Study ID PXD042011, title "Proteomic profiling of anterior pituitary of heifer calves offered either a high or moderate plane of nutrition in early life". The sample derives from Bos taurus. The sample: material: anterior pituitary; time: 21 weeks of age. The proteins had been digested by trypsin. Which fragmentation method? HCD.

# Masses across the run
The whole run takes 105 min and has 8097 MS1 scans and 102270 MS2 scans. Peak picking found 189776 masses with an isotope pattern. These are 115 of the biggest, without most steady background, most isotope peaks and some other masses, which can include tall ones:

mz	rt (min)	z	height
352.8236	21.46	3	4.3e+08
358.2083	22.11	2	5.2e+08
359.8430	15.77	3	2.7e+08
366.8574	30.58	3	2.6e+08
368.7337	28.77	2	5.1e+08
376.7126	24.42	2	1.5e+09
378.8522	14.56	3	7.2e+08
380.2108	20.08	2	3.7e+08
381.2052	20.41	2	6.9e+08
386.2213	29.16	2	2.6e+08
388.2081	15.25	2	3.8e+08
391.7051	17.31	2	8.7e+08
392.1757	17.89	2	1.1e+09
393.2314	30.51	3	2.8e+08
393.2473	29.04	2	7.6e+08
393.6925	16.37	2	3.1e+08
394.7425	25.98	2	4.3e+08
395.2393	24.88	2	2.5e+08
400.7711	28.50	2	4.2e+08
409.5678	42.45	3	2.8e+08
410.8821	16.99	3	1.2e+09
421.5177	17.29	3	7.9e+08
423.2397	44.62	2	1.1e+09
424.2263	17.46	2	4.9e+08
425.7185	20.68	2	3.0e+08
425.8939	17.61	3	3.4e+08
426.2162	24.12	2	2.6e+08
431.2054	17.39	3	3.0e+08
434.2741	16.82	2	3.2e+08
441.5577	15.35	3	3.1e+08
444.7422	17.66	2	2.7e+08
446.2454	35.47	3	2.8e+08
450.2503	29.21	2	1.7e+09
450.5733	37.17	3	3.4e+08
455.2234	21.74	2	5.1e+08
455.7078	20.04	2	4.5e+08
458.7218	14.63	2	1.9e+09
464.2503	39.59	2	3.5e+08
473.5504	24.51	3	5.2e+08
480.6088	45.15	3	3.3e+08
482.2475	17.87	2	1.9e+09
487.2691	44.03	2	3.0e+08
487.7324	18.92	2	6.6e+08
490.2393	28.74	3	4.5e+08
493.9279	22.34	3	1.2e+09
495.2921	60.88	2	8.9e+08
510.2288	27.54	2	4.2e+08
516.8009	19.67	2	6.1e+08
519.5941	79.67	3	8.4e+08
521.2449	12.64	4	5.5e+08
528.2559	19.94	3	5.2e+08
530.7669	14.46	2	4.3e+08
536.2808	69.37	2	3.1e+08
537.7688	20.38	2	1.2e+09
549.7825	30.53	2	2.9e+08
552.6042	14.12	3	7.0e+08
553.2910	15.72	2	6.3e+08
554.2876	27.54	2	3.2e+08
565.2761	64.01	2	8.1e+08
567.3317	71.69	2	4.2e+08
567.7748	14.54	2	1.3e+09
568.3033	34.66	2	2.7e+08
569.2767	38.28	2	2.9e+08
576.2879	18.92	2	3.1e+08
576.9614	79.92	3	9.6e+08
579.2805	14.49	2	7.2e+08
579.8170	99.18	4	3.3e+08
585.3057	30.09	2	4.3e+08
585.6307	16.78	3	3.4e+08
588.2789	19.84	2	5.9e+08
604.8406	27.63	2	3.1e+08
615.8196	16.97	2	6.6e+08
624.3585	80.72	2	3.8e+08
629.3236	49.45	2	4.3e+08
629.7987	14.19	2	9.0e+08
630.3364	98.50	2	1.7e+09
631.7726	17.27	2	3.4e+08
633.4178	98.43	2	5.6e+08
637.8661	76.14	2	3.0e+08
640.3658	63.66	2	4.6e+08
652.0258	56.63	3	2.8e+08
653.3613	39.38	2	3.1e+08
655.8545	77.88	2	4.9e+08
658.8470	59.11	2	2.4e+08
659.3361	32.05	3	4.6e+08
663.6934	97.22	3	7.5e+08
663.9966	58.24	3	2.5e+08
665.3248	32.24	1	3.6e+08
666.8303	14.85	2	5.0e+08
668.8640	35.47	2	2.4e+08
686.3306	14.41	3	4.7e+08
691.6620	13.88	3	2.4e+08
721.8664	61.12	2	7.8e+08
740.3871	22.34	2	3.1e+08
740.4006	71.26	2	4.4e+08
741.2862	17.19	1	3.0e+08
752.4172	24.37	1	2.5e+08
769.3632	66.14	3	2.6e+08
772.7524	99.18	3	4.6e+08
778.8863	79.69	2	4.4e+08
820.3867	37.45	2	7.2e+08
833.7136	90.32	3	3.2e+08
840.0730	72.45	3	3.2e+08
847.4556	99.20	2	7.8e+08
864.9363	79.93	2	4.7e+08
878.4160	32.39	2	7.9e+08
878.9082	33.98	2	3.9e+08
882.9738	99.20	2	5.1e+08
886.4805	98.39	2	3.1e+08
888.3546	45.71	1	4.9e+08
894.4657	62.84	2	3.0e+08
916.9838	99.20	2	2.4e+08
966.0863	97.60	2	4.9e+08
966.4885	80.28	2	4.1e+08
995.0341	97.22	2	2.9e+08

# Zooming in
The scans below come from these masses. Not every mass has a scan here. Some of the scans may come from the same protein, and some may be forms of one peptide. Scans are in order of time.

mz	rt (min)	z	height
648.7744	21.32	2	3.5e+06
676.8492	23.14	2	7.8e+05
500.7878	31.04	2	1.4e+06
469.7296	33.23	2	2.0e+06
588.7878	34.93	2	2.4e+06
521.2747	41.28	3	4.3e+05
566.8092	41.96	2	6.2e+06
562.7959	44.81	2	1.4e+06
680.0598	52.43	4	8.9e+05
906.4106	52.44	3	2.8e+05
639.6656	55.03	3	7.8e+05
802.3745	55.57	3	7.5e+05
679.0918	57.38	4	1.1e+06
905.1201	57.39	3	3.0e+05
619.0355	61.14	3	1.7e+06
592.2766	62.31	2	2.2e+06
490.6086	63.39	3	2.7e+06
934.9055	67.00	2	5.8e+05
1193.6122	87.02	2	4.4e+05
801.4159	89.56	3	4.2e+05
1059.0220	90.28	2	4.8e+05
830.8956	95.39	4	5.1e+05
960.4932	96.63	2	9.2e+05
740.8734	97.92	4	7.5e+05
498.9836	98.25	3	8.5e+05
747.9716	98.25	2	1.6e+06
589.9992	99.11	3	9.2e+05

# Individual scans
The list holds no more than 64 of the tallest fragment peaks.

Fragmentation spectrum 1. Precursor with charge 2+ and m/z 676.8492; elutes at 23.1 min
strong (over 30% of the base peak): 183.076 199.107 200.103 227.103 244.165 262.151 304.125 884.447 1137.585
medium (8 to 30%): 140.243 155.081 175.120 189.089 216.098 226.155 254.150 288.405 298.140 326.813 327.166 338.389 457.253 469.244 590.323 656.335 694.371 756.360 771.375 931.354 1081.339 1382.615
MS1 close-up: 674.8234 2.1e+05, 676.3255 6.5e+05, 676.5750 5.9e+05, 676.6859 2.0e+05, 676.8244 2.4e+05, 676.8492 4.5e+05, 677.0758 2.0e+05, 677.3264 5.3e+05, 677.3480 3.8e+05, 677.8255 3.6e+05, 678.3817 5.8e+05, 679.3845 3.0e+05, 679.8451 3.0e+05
Peak assignments: 175.120 is y1 +R | 457.253 is y4 +PGQ | 656.335 is y6 +AQ | 771.375 is y7 +D | 884.447 is y8 +L | 1137.585 is y11 +PGV | 216.098 is b2 +SQ | 469.244 is b5 +PGV | 254.150 is internal PGV
ID: SQPGVLDAQPGQR, firm, 99%
From: Papilin (PAPLN, A0AAA9RVQ1)

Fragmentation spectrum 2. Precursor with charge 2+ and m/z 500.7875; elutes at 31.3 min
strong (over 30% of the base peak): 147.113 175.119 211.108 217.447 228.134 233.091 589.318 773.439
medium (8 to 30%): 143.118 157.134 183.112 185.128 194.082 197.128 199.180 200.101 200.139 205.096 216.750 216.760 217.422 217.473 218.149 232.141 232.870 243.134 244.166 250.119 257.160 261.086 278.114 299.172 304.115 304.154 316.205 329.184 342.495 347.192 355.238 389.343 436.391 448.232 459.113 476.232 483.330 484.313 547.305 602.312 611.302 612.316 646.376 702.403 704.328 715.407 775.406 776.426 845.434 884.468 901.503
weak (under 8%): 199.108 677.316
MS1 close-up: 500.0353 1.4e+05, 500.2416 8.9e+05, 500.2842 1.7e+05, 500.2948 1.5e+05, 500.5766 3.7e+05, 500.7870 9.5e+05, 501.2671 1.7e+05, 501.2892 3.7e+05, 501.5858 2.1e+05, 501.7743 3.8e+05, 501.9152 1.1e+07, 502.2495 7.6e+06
Peak assignments: 147.113 is y1 +K | 218.149 is y2 +A | 347.192 is y3 +E | 476.232 is y4 +E | 589.318 is y5 +L | 702.403 is y6 +L | 773.439 is y7 +A | 901.503 is y8 +Q | 228.134 is b2 +VQ | 299.172 is b3 +A | 329.184 is y3-18 | 884.468 is y8-17 | 211.108 is b2-17 | 200.139 is a2
ID: VQALLEEAK, firm, 99%
From: Cysteine--tRNA ligase, cytoplasmic (CARS1, A4FUC8)

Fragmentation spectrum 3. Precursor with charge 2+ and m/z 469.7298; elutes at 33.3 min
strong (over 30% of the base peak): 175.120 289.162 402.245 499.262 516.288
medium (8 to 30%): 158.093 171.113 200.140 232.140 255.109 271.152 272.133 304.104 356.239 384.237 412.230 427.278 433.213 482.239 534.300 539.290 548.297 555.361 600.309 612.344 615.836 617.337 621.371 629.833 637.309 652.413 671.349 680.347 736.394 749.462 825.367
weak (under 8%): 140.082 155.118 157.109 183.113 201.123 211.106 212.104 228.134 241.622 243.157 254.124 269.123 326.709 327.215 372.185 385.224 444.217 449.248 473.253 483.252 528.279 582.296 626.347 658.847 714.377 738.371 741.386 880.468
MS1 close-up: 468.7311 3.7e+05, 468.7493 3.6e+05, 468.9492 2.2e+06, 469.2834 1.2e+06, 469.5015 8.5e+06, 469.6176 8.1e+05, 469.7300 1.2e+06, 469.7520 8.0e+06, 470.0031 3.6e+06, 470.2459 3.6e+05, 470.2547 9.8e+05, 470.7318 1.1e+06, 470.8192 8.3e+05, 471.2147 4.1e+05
Peak assignments: 175.120 is y1 +R | 433.213 is y4 +GNS | 637.309 is y6 +GF | 825.367 is y8 +GM | 171.113 is b2 +LG | 157.109 is y1-18 | 158.093 is y1-17
ID: LGMGFGNSR, good, 90%
From: ADP-ribosylation factor GTPase-activating protein 3 (ARFGAP3, Q17R07)
Probably co-isolated: KGGDGIKPPPIIGR (3+, m/z 468.95): 232.140 is y2 | 528.279 is b6 | 555.361 is y5 | 652.413 is y6 | 749.462 is y7

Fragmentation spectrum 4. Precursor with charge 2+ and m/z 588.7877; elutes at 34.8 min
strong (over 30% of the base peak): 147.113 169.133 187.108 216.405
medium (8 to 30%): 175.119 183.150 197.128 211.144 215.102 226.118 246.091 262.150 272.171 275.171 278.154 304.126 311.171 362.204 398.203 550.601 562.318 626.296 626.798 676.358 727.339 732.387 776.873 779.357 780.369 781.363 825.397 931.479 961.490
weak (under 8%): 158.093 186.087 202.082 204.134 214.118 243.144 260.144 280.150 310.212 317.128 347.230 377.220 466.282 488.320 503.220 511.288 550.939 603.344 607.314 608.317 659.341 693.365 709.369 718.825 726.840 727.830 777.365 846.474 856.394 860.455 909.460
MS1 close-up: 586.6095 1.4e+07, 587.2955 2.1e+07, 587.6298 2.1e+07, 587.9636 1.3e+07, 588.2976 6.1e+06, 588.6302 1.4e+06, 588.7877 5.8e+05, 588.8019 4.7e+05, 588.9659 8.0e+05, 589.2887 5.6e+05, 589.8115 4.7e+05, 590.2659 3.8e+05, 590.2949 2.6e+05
Peak assignments: 175.119 is y1 +R | 262.150 is y2 +S | 488.320 is y4 +LL | 603.344 is y5 +D | 732.387 is y6 +E | 860.455 is y7 +Q | 931.479 is y8 +A | 246.091 is b2 +MN | 317.128 is b3 +A | 158.093 is y1-17
ID: MNAQEDLLSR, good, 90%
From: ADP-ribosylation factor GTPase-activating protein 3 (ARFGAP3, Q17R07)

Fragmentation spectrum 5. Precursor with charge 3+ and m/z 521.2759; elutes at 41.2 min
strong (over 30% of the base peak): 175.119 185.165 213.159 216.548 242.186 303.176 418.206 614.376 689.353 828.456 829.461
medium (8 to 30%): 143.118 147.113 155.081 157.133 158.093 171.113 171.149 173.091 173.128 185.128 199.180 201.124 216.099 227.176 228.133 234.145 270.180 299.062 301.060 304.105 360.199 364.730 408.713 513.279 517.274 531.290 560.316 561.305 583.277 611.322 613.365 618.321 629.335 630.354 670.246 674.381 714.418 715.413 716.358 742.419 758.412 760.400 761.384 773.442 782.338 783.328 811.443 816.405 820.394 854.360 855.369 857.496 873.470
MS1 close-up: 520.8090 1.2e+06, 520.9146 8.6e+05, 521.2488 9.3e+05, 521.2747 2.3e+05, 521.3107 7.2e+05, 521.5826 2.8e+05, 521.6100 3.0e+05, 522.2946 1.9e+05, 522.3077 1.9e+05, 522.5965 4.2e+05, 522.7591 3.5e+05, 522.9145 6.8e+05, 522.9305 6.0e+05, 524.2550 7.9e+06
Peak assignments: 175.119 is y1 +R | 303.176 is y2 +Q | 360.199 is y3 +G | 560.316 is y5 +TV | 689.353 is y6 +E | 820.394 is y7 +M | 629.335 is b6 | 742.419 is b7 +I | 873.470 is b8 +M | 158.093 is y1-17 | 611.322 is b6-18
ID: RGNVTTIMETVGQR, firm, 99%
From: Complex I assembly factor ACAD9, mitochondrial (ACAD9, A0A3Q1MP25)
Probably co-isolated: AIVQLVNER (2+, m/z 521.31): 185.128 is b2 | 418.206 is y3 | 517.274 is y4 | 630.354 is y5 | 758.412 is y6

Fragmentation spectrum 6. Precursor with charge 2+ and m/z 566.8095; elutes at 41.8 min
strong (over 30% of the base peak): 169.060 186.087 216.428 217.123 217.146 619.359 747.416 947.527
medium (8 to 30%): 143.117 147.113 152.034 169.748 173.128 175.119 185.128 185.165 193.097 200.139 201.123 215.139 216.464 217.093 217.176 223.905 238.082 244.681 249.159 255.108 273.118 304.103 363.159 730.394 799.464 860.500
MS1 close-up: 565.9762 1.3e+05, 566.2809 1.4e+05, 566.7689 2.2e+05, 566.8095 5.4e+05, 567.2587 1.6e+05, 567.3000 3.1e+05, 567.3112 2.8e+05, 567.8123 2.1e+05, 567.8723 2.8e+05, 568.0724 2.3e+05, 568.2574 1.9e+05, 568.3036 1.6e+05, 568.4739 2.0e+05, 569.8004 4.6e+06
Peak assignments: 175.119 is y1 +R | 619.359 is y5 | 747.416 is y6 +Q | 860.500 is y7 +I | 947.527 is y8 +S | 186.087 is b2 +GQ | 273.118 is b3 +S | 730.394 is y6-17 | 169.060 is b2-17 | 255.108 is b3-18 | 173.128 is internal SI-28 | 201.123 is internal SI
ID: GQSIQPFISR, firm, 99%
From: Collagen type IV alpha 5 chain (COL4A5, A0A3Q1M0M2)

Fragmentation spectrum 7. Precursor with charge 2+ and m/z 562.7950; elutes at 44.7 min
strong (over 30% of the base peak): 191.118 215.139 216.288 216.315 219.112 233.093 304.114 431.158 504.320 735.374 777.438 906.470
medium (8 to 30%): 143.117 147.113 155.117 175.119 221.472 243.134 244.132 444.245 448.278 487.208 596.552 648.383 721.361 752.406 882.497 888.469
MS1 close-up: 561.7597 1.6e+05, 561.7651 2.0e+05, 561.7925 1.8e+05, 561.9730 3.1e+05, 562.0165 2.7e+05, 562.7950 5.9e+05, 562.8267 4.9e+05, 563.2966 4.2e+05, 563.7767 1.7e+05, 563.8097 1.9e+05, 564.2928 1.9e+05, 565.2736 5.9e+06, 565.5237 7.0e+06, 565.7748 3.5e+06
Peak assignments: 147.113 is y1 +K | 448.278 is y4 +STL | 648.383 is y6 +SL | 777.438 is y7 +E | 906.470 is y8 +E | 219.112 is b2 +AF | 888.469 is y8-18 | 191.118 is a2
ID: AFEESLSTLK, firm, 99%
From: Endothelin-converting enzyme 1 (ECE1, P42891)

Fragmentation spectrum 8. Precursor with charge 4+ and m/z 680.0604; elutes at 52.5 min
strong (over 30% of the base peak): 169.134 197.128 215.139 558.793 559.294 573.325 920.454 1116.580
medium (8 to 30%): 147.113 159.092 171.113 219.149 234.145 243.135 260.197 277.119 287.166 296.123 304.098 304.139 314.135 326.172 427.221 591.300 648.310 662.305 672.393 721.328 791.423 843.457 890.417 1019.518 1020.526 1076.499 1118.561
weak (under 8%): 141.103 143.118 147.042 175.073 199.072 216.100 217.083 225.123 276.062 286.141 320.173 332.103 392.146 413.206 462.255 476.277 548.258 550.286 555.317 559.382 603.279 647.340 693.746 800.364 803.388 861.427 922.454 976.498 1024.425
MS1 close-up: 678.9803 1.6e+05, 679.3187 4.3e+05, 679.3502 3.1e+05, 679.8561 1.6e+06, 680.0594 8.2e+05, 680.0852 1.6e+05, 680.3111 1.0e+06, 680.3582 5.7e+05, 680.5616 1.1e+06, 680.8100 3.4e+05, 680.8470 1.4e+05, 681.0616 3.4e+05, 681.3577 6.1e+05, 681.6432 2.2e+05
Peak assignments: 147.113 is y1 +K | 260.197 is y2 +L | 476.277 is y4 +SE | 573.325 is y5 +P | 287.166 is y5^2+ | 672.393 is y6 +V | 843.457 is y8 +GN | 320.173 is b2 +YR | 721.328 is b6 | 662.305 is b11^2+ | 800.364 is b13^2+ +FE | 555.317 is y5-18 | 296.123 is internal PSE-18 | 314.135 is internal PSE | 332.103 is internal C[Carbamidomethyl]GN | 392.146 is internal FED | 413.206 is internal VPSE | 427.221 is internal PSEL
ID: YRDSAQKDDMIFEDC[Carbamidomethyl]GNVPSELK, good, 90%
From: Sodium/potassium-transporting ATPase subunit beta (ATP1B1, G3MWR4)

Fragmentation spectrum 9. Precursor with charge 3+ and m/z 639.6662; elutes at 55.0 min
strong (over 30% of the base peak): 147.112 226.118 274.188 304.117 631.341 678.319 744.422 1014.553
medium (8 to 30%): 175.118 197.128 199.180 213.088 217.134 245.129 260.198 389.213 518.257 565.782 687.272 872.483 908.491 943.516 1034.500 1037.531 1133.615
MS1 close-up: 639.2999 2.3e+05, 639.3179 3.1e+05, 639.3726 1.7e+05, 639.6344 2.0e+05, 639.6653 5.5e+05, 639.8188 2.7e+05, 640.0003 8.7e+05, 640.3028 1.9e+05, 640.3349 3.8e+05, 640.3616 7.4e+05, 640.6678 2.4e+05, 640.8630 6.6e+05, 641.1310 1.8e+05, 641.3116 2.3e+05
Peak assignments: 175.118 is y1 +R | 274.188 is y2 +V | 389.213 is y3 +D | 518.257 is y4 +E | 631.341 is y5 +L | 744.422 is y6 +L | 872.483 is y7 +Q | 943.516 is y8 +A | 1014.553 is y9 +A | 678.319 is b5 | 226.118 is internal QP
ID: YRETQPQAAQLLEDVR, firm, 99%
From: Cysteine--tRNA ligase, cytoplasmic (CARS1, A4FUC8)

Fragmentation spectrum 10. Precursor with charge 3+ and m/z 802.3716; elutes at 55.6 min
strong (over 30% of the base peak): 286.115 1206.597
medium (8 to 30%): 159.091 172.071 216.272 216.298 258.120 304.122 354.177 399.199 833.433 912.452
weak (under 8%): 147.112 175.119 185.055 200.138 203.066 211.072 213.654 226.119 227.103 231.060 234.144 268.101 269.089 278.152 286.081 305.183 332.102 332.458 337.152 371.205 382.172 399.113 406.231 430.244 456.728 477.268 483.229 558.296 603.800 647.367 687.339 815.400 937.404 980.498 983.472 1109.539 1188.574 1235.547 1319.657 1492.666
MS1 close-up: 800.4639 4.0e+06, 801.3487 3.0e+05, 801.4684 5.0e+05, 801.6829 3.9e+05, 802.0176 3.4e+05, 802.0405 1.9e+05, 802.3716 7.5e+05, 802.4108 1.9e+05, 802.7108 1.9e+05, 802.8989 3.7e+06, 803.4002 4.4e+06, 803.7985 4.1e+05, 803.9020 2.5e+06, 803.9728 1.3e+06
Peak assignments: 175.119 is y1 +R | 430.244 is y4 +PSA | 558.296 is y5 +Q | 687.339 is y6 +E | 815.400 is y7 +Q | 912.452 is y8 +P | 456.728 is y8^2+ | 983.472 is y9 +A | 1235.547 is b11 | 1492.666 is b13 +WA | 399.199 is y7-18^2+ | 159.091 is imm W
ID: EASASGFRDQWWAPQEQPSAR selected as M+1, good, 90%
From: Papilin (PAPLN, A0AAA9RVQ1)

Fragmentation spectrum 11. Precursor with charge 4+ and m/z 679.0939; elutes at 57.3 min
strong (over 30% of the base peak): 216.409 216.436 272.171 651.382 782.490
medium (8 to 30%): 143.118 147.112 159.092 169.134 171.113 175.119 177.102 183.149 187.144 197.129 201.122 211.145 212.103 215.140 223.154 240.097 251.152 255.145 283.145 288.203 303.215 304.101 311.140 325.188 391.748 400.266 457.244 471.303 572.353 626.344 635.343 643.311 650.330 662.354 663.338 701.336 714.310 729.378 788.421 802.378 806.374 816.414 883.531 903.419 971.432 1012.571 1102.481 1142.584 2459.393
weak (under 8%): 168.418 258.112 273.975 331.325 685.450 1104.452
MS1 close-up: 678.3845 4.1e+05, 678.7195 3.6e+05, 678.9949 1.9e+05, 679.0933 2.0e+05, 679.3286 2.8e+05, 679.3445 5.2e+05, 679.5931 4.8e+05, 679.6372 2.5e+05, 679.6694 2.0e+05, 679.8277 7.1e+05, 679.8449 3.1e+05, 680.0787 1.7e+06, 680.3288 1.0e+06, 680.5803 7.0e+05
Peak assignments: 175.119 is y1 +R | 272.171 is y2 +P | 400.266 is y3 +K | 471.303 is y4 +A | 572.353 is y5 +T | 782.490 is y7 +PI | 391.748 is y7^2+ | 883.531 is y8 +T | 1012.571 is y9 +E | 635.343 is y11^2+ +EQ | 971.432 is b10 | 1102.481 is b11 +M | 255.145 is y2-17 | 626.344 is y11-18^2+ | 650.330 is b7-18
ID: SGISHSVTSDMQTIEQETPITAKPR, good, 90%
From: ADP-ribosylation factor GTPase-activating protein 3 (ARFGAP3, Q17R07)

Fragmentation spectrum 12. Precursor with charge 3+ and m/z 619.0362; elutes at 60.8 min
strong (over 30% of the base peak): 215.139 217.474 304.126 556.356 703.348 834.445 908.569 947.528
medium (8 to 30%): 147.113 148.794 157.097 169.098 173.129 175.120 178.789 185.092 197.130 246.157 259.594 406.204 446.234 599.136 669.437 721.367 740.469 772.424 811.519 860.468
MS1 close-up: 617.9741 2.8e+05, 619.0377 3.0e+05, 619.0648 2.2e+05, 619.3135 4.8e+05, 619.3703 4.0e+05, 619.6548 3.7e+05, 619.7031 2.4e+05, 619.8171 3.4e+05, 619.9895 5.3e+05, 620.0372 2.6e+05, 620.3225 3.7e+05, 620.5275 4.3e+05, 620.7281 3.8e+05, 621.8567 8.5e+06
Peak assignments: 175.120 is y1 +R | 556.356 is y5 | 669.437 is y6 +L | 740.469 is y7 +A | 811.519 is y8 +A | 908.569 is y9 +P | 721.367 is b6 | 834.445 is b7 +I | 947.528 is b8 +L | 703.348 is b6-18 | 169.098 is internal PA | 197.130 is internal PV
ID: RYNSLSILPAALGKPVR, firm, 99%
From: Prostamide/prostaglandin F synthase (PRXL2B, Q58CY6)

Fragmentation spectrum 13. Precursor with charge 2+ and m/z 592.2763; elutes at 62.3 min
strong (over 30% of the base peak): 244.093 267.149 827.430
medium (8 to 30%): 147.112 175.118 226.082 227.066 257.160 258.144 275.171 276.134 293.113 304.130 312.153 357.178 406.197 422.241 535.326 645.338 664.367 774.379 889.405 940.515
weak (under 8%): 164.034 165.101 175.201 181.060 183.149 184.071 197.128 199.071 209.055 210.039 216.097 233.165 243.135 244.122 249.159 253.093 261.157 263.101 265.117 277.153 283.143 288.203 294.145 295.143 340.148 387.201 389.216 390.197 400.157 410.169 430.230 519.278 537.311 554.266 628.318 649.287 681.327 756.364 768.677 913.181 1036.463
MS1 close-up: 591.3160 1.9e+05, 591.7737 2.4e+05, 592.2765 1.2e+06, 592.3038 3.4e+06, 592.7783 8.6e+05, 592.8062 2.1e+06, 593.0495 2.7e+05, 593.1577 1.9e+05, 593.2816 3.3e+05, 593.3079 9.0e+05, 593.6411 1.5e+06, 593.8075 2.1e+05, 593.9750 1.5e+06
Peak assignments: 175.118 is y1 +R | 288.203 is y2 +L | 645.338 is y5 +PME | 774.379 is y6 +E | 889.405 is y7 +D | 1036.463 is y8 +F | 295.143 is b2 +FF | 410.169 is b3 +D | 756.364 is y6-18 | 267.149 is a2
ID: FFDEPMELR, firm, 99%
From: ADP-ribosylation factor GTPase-activating protein 3 (ARFGAP3, Q17R07)

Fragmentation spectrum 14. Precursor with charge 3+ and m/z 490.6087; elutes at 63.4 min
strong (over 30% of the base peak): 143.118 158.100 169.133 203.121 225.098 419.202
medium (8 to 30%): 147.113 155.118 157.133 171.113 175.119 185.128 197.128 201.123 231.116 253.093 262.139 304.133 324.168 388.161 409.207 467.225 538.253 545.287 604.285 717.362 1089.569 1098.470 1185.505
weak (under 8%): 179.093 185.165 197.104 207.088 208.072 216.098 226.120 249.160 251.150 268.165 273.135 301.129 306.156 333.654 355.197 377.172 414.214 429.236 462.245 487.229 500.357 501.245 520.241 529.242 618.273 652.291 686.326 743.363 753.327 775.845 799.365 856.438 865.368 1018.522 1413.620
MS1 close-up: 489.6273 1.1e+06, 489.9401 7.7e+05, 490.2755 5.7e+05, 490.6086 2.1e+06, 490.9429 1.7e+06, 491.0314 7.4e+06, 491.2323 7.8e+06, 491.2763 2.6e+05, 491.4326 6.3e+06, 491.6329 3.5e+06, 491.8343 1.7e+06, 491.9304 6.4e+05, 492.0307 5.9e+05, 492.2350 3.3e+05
Peak assignments: 175.119 is y1 +R | 467.225 is y3 +YE | 604.285 is y4 +H | 717.362 is y5 +L | 1018.522 is y8 +STL | 1089.569 is y9 +A | 545.287 is y9^2+ | 429.236 is y11^3+ +PV | 185.128 is b2 +AL | 157.133 is a2
ID: ALPVASTLLHYER, good, 90%
From: Papilin (PAPLN, A0AAA9RVQ1)

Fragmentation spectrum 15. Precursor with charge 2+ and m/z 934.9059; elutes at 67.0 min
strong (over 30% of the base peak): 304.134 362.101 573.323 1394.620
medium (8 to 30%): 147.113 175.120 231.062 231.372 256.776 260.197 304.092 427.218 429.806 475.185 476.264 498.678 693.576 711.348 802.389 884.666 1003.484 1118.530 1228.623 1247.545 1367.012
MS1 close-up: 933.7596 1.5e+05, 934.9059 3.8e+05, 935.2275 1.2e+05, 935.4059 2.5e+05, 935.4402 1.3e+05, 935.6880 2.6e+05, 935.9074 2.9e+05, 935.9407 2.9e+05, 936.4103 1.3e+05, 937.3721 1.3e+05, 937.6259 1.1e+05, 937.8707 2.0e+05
Against scan 8, this peptide measures about 848.42 Da lighter. The peaks in common include that scan's y1, y2, y4 and y5.
Peak assignments: 147.113 is y1 +K | 260.197 is y2 +L | 476.264 is y4 +SE | 573.323 is y5 +P | 1003.484 is y9 | 1118.530 is y10 +D | 1247.545 is y11 +E | 1394.620 is y12 +F | 231.062 is b2 +DD | 362.101 is b3 +M | 475.185 is b4 +I | 427.218 is internal PSEL
ID: DDMIFEDC[Carbamidomethyl]GNVPSELK, firm, 99%
From: Sodium/potassium-transporting ATPase subunit beta (ATP1B1, G3MWR4)

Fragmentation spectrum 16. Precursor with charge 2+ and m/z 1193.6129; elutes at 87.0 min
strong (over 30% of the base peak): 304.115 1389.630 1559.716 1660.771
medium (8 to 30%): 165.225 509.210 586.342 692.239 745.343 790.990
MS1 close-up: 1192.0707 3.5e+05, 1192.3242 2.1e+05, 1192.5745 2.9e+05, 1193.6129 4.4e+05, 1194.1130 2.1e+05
Peak assignments: 745.343 is y7 | 1389.630 is y13 | 1559.716 is y15 +GL | 1660.771 is y16 +T
ID: VLGELTITGLPSTMEVPEGDTAR, tentative, 60%; alternatively another sequence or form, tentative, 40%
From: Papilin (PAPLN, A0AAA9RVQ1), if the peptide is right

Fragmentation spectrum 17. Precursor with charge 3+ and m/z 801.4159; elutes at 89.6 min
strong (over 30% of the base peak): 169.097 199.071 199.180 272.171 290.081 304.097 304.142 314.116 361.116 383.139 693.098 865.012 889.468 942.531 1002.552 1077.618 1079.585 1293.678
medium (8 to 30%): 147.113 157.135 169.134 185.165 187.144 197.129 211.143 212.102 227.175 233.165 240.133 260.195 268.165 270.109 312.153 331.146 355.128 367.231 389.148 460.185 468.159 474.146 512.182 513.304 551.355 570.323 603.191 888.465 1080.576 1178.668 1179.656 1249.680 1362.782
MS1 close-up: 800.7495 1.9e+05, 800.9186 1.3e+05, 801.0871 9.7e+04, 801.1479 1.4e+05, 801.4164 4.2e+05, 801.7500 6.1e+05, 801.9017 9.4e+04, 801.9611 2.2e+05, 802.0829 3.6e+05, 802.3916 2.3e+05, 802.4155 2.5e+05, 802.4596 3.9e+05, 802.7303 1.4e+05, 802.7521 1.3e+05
Peak assignments: 272.171 is y2 +PR | 942.531 is y8 | 1079.585 is y9 +H | 1178.668 is y10 +V | 1249.680 is y11 +A | 1362.782 is y12 +I | 865.012 is y16^2+ | 314.116 is b3 +C[Pyro-carbamidomethyl]AV | 474.146 is b4 +C[Carbamidomethyl] | 603.191 is b5 +E | 240.133 is internal APA | 268.165 is internal PAV | 361.116 is internal C[Carbamidomethyl]EA | 367.231 is internal PAVV | 389.148 is internal VC[Carbamidomethyl]E | 460.185 is internal AVC[Carbamidomethyl]E | 551.355 is internal PAVVIA
ID: C[Pyro-carbamidomethyl]AVC[Carbamidomethyl]EAPAVVIAVHSQTIQIPR, tentative, 40%; alternatively another sequence or form, tentative, 60%
From: Collagen type IV alpha 5 chain (COL4A5, A0A3Q1M0M2), if the peptide is right

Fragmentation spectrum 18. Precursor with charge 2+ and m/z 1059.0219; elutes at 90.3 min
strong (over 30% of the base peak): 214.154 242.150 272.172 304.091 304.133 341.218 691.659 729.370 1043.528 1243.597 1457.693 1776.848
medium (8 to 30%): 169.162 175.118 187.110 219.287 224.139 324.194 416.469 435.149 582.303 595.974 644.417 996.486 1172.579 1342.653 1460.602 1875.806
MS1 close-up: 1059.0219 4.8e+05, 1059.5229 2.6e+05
Peak assignments: 175.118 is y1 +R | 272.172 is y2 +P | 582.303 is y4 +FY | 729.370 is y5 +F | 1043.528 is y8 +TNV | 1172.579 is y9 +E | 1243.597 is y10 +A | 1457.693 is y12 +DV | 242.150 is b2 +QL | 341.218 is b3 +V | 224.139 is b2-18 | 324.194 is b3-17 | 214.154 is a2
ID: QLVTSMDVAETNVFFYPR, firm, 99%
From: SEC24 homolog C, COPII coat complex component (SEC24C, E1BIU0)

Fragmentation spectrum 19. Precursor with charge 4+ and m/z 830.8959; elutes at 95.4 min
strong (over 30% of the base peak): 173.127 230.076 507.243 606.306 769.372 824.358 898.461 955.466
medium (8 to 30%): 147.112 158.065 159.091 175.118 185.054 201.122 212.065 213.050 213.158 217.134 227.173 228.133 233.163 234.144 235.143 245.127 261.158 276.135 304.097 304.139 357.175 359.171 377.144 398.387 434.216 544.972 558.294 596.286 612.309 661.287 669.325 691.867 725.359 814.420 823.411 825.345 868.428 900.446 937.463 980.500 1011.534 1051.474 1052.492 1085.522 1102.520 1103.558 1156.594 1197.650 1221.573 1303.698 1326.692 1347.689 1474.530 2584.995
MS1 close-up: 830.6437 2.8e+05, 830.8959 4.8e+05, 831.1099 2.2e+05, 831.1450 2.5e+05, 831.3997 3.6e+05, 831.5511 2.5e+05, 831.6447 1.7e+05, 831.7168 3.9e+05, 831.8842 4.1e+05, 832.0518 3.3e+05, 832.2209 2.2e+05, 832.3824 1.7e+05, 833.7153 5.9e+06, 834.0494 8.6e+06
Peak assignments: 147.112 is y1 +K | 234.144 is y2 +S | 507.243 is y5 +SAD | 606.306 is y6 +V | 769.372 is y7 +Y | 868.428 is y8 +V | 955.466 is y9 +S | 1102.520 is y10 +F | 230.076 is b2 +DN | 377.144 is b3 +F | 937.463 is y9-18 | 1085.522 is y10-17 | 212.065 is b2-18 | 213.050 is b2-17
ID: DNFQDTLQVVTSHYHTSPFFSVYVSADSK selected as M+1, good, 90%
From: Endothelin-converting enzyme 1 (ECE1, P42891)

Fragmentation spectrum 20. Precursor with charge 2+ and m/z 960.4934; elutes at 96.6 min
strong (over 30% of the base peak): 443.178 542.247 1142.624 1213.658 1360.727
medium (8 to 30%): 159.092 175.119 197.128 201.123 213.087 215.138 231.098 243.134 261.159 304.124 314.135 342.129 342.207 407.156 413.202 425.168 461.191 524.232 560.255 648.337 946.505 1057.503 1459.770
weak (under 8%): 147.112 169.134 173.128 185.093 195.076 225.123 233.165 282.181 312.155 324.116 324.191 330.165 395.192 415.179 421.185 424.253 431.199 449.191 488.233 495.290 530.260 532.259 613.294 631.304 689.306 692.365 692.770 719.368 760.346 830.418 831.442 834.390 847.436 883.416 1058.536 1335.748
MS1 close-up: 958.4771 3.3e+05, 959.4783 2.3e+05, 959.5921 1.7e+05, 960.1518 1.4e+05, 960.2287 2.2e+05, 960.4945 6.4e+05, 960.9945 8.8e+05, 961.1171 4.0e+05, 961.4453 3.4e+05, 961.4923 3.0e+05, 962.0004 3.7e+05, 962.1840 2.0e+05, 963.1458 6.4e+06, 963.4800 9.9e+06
Peak assignments: 147.112 is y1 +K | 648.337 is y6 | 719.368 is y7 +A | 847.436 is y8 +Q | 946.505 is y9 +V | 1142.624 is y11 +PV | 1213.658 is y12 +A | 1360.727 is y13 +F | 1459.770 is y14 +V | 231.098 is b2 +ET | 461.191 is b4 +ET | 560.255 is b5 +V | 631.304 is y6-17 | 830.418 is y8-17 | 213.087 is b2-18 | 342.129 is b3-18 | 443.178 is b4-18 | 542.247 is b5-18 | 689.306 is b6-18 | 760.346 is b7-18 | 532.259 is a5 | 169.134 is internal PV-28 | 173.128 is internal TV-28 | 197.128 is internal PV | 201.123 is internal TV | 312.155 is internal ETV-18 | 330.165 is internal ETV | 424.253 is internal PVVQ | 495.290 is internal PVVQA
ID: ETETVFAPVVQAGMEALK, firm, 99%
From: SEC24 homolog C, COPII coat complex component (SEC24C, E1BIU0)

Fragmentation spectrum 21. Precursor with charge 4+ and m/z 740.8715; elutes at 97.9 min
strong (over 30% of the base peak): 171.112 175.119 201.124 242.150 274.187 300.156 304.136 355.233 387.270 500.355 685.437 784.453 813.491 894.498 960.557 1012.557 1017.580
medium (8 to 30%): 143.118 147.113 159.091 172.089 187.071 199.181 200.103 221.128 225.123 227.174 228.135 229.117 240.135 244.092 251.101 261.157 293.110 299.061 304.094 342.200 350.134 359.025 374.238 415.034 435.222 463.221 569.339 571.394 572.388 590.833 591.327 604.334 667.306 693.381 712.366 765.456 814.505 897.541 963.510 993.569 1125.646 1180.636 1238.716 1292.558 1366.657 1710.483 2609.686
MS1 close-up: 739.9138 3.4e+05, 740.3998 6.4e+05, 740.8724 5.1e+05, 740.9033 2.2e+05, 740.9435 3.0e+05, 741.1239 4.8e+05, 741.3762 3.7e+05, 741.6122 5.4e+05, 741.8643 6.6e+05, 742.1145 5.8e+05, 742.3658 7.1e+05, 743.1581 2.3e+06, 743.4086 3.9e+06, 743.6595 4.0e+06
Peak assignments: 147.113 is y1 +K | 261.157 is y2 +N | 374.238 is y3 +L | 604.334 is y5 +TE | 1292.558 is y10 | 229.117 is b2 +DL | 342.200 is b3 +L | 569.339 is b5 +RA | 765.456 is b7 +PV | 894.498 is b8 +E | 993.569 is b9 +V | 201.124 is a2 | 159.091 is imm W
ID: DLLRAPVEVAAQFEKWEDEETELNK selected as M+1, good, 90%
From: Cysteine--tRNA ligase, cytoplasmic (CARS1, A4FUC8)

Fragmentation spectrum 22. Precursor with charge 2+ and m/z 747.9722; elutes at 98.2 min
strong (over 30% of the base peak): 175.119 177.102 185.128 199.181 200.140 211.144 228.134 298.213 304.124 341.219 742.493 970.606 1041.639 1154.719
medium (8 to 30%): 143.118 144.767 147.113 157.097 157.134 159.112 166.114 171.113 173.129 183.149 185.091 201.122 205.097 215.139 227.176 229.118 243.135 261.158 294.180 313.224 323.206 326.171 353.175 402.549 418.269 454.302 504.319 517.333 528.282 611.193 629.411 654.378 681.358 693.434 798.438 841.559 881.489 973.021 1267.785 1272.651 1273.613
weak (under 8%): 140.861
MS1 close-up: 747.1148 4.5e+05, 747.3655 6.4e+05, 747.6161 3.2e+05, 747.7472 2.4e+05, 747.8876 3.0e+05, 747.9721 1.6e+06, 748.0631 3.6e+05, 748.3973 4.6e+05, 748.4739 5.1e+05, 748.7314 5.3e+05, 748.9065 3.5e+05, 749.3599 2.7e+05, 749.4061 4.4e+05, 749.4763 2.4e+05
Peak assignments: 175.119 is y1 +R | 629.411 is y5 | 742.493 is y6 +I | 841.559 is y7 +V | 970.606 is y8 +E | 1041.639 is y9 +A | 1154.719 is y10 +L | 1267.785 is y11 +L | 228.134 is b2 +NL | 341.219 is b3 +L | 454.302 is b4 +L | 654.378 is b6 +AE | 323.206 is b3-18 | 200.140 is a2 | 313.224 is a3 | 157.134 is internal LA-28 | 185.128 is internal LA | 199.181 is internal LL-28 | 201.122 is internal EV-28 | 227.176 is internal LL | 229.118 is internal EV | 298.213 is internal LLA
ID: NLLLAEVINVIKR, firm, 99%
From: 4-aminobutyrate aminotransferase, mitochondrial (ABAT, F1MFB7)

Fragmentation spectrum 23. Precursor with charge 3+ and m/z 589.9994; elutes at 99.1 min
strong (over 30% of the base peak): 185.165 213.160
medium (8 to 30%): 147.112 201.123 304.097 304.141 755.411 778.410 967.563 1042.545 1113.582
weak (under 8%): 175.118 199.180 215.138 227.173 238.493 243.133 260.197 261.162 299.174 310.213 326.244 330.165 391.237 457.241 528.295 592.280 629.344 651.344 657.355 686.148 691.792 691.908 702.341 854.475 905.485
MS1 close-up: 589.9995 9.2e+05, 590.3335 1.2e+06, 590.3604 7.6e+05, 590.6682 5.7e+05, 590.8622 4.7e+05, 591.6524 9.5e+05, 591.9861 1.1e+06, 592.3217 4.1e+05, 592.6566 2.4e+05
Peak assignments: 147.112 is y1 +K | 260.197 is y2 +L | 391.237 is y3 +M | 528.295 is y4 +H | 629.344 is y5 +T | 905.485 is y7 +YL | 1042.545 is y8 +H | 1113.582 is y9 +A | 657.355 is y11^2+ +SI | 778.410 is y13^2+ +LE | 213.160 is b2 +VL | 326.244 is b3 +L | 185.165 is a2 | 199.180 is internal LL-28 | 201.123 is internal SI | 215.138 is internal LT | 227.173 is internal LL | 243.133 is internal LE | 330.165 is internal LES
ID: VLLESIAHYLTHMLK, firm, 99%
From: Cysteine--tRNA ligase, cytoplasmic (CARS1, A4FUC8)

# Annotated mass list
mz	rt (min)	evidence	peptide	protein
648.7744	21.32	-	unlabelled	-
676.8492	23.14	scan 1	SQPGVLDAQPGQR	PAPLN
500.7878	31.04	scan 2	VQALLEEAK	CARS1
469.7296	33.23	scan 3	LGMGFGNSR	ARFGAP3
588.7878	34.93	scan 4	MNAQEDLLSR	ARFGAP3
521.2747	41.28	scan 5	RGNVTTIMETVGQR	ACAD9
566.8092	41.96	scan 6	GQSIQPFISR	COL4A5
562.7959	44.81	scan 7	AFEESLSTLK	ECE1
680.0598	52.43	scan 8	YRDSAQKDDMIFEDC[Carbamidomethyl]GNVPSELK	ATP1B1
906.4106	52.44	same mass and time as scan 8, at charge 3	YRDSAQKDDMIFEDC[Carbamidomethyl]GNVPSELK	ATP1B1
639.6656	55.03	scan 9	YRETQPQAAQLLEDVR	CARS1
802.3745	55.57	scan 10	EASASGFRDQWWAPQEQPSAR selected as M+1	PAPLN
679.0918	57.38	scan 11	SGISHSVTSDMQTIEQETPITAKPR	ARFGAP3
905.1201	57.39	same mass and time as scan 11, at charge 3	SGISHSVTSDMQTIEQETPITAKPR	ARFGAP3
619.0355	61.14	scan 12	RYNSLSILPAALGKPVR	PRXL2B
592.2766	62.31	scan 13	FFDEPMELR	ARFGAP3
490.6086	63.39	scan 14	ALPVASTLLHYER	PAPLN
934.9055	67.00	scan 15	DDMIFEDC[Carbamidomethyl]GNVPSELK	ATP1B1
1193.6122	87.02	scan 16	VLGELTITGLPSTMEVPEGDTAR (uncertain)	PAPLN, if the peptide is right
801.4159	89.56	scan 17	C[Pyro-carbamidomethyl]AVC[Carbamidomethyl]EAPAVVIAVHSQTIQIPR (only a guess)	COL4A5, if the peptide is right
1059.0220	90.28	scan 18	QLVTSMDVAETNVFFYPR	SEC24C
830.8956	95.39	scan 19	DNFQDTLQVVTSHYHTSPFFSVYVSADSK selected as M+1	ECE1
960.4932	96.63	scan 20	ETETVFAPVVQAGMEALK	SEC24C
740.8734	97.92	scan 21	DLLRAPVEVAAQFEKWEDEETELNK selected as M+1	CARS1
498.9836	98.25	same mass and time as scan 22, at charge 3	NLLLAEVINVIKR	ABAT
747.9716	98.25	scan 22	NLLLAEVINVIKR	ABAT
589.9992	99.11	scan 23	VLLESIAHYLTHMLK	CARS1

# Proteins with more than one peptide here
- Scans 1, 10 and 14: 3 peptides of Papilin (PAPLN, A0AAA9RVQ1). These scans cover residues 265-277, 607-627 and 1078-1090 of its 1313 residues. Scan 16 may belong here too.
- Scans 2, 9, 21 and 23: 4 peptides of Cysteine--tRNA ligase, cytoplasmic (CARS1, A4FUC8). These scans cover residues 199-214, 267-275, 552-576 and 626-640 of its 832 residues.
- Scans 3, 4, 11 and 13: 4 peptides of ADP-ribosylation factor GTPase-activating protein 3 (ARFGAP3, Q17R07). These scans cover residues 255-264, 306-339 and 357-365 of its 517 residues.
- Scans 7 and 19: 2 peptides of Endothelin-converting enzyme 1 (ECE1, P42891). These scans cover residues 202-230 and 458-467 of its 754 residues.
- Scans 8 and 15: 2 peptides of Sodium/potassium-transporting ATPase subunit beta (ATP1B1, G3MWR4). These scans cover residues 112-134 of its 303 residues.
- Scans 18 and 20: 2 peptides of SEC24 homolog C, COPII coat complex component (SEC24C, E1BIU0). These scans cover residues 637-654 and 956-973 of its 1117 residues.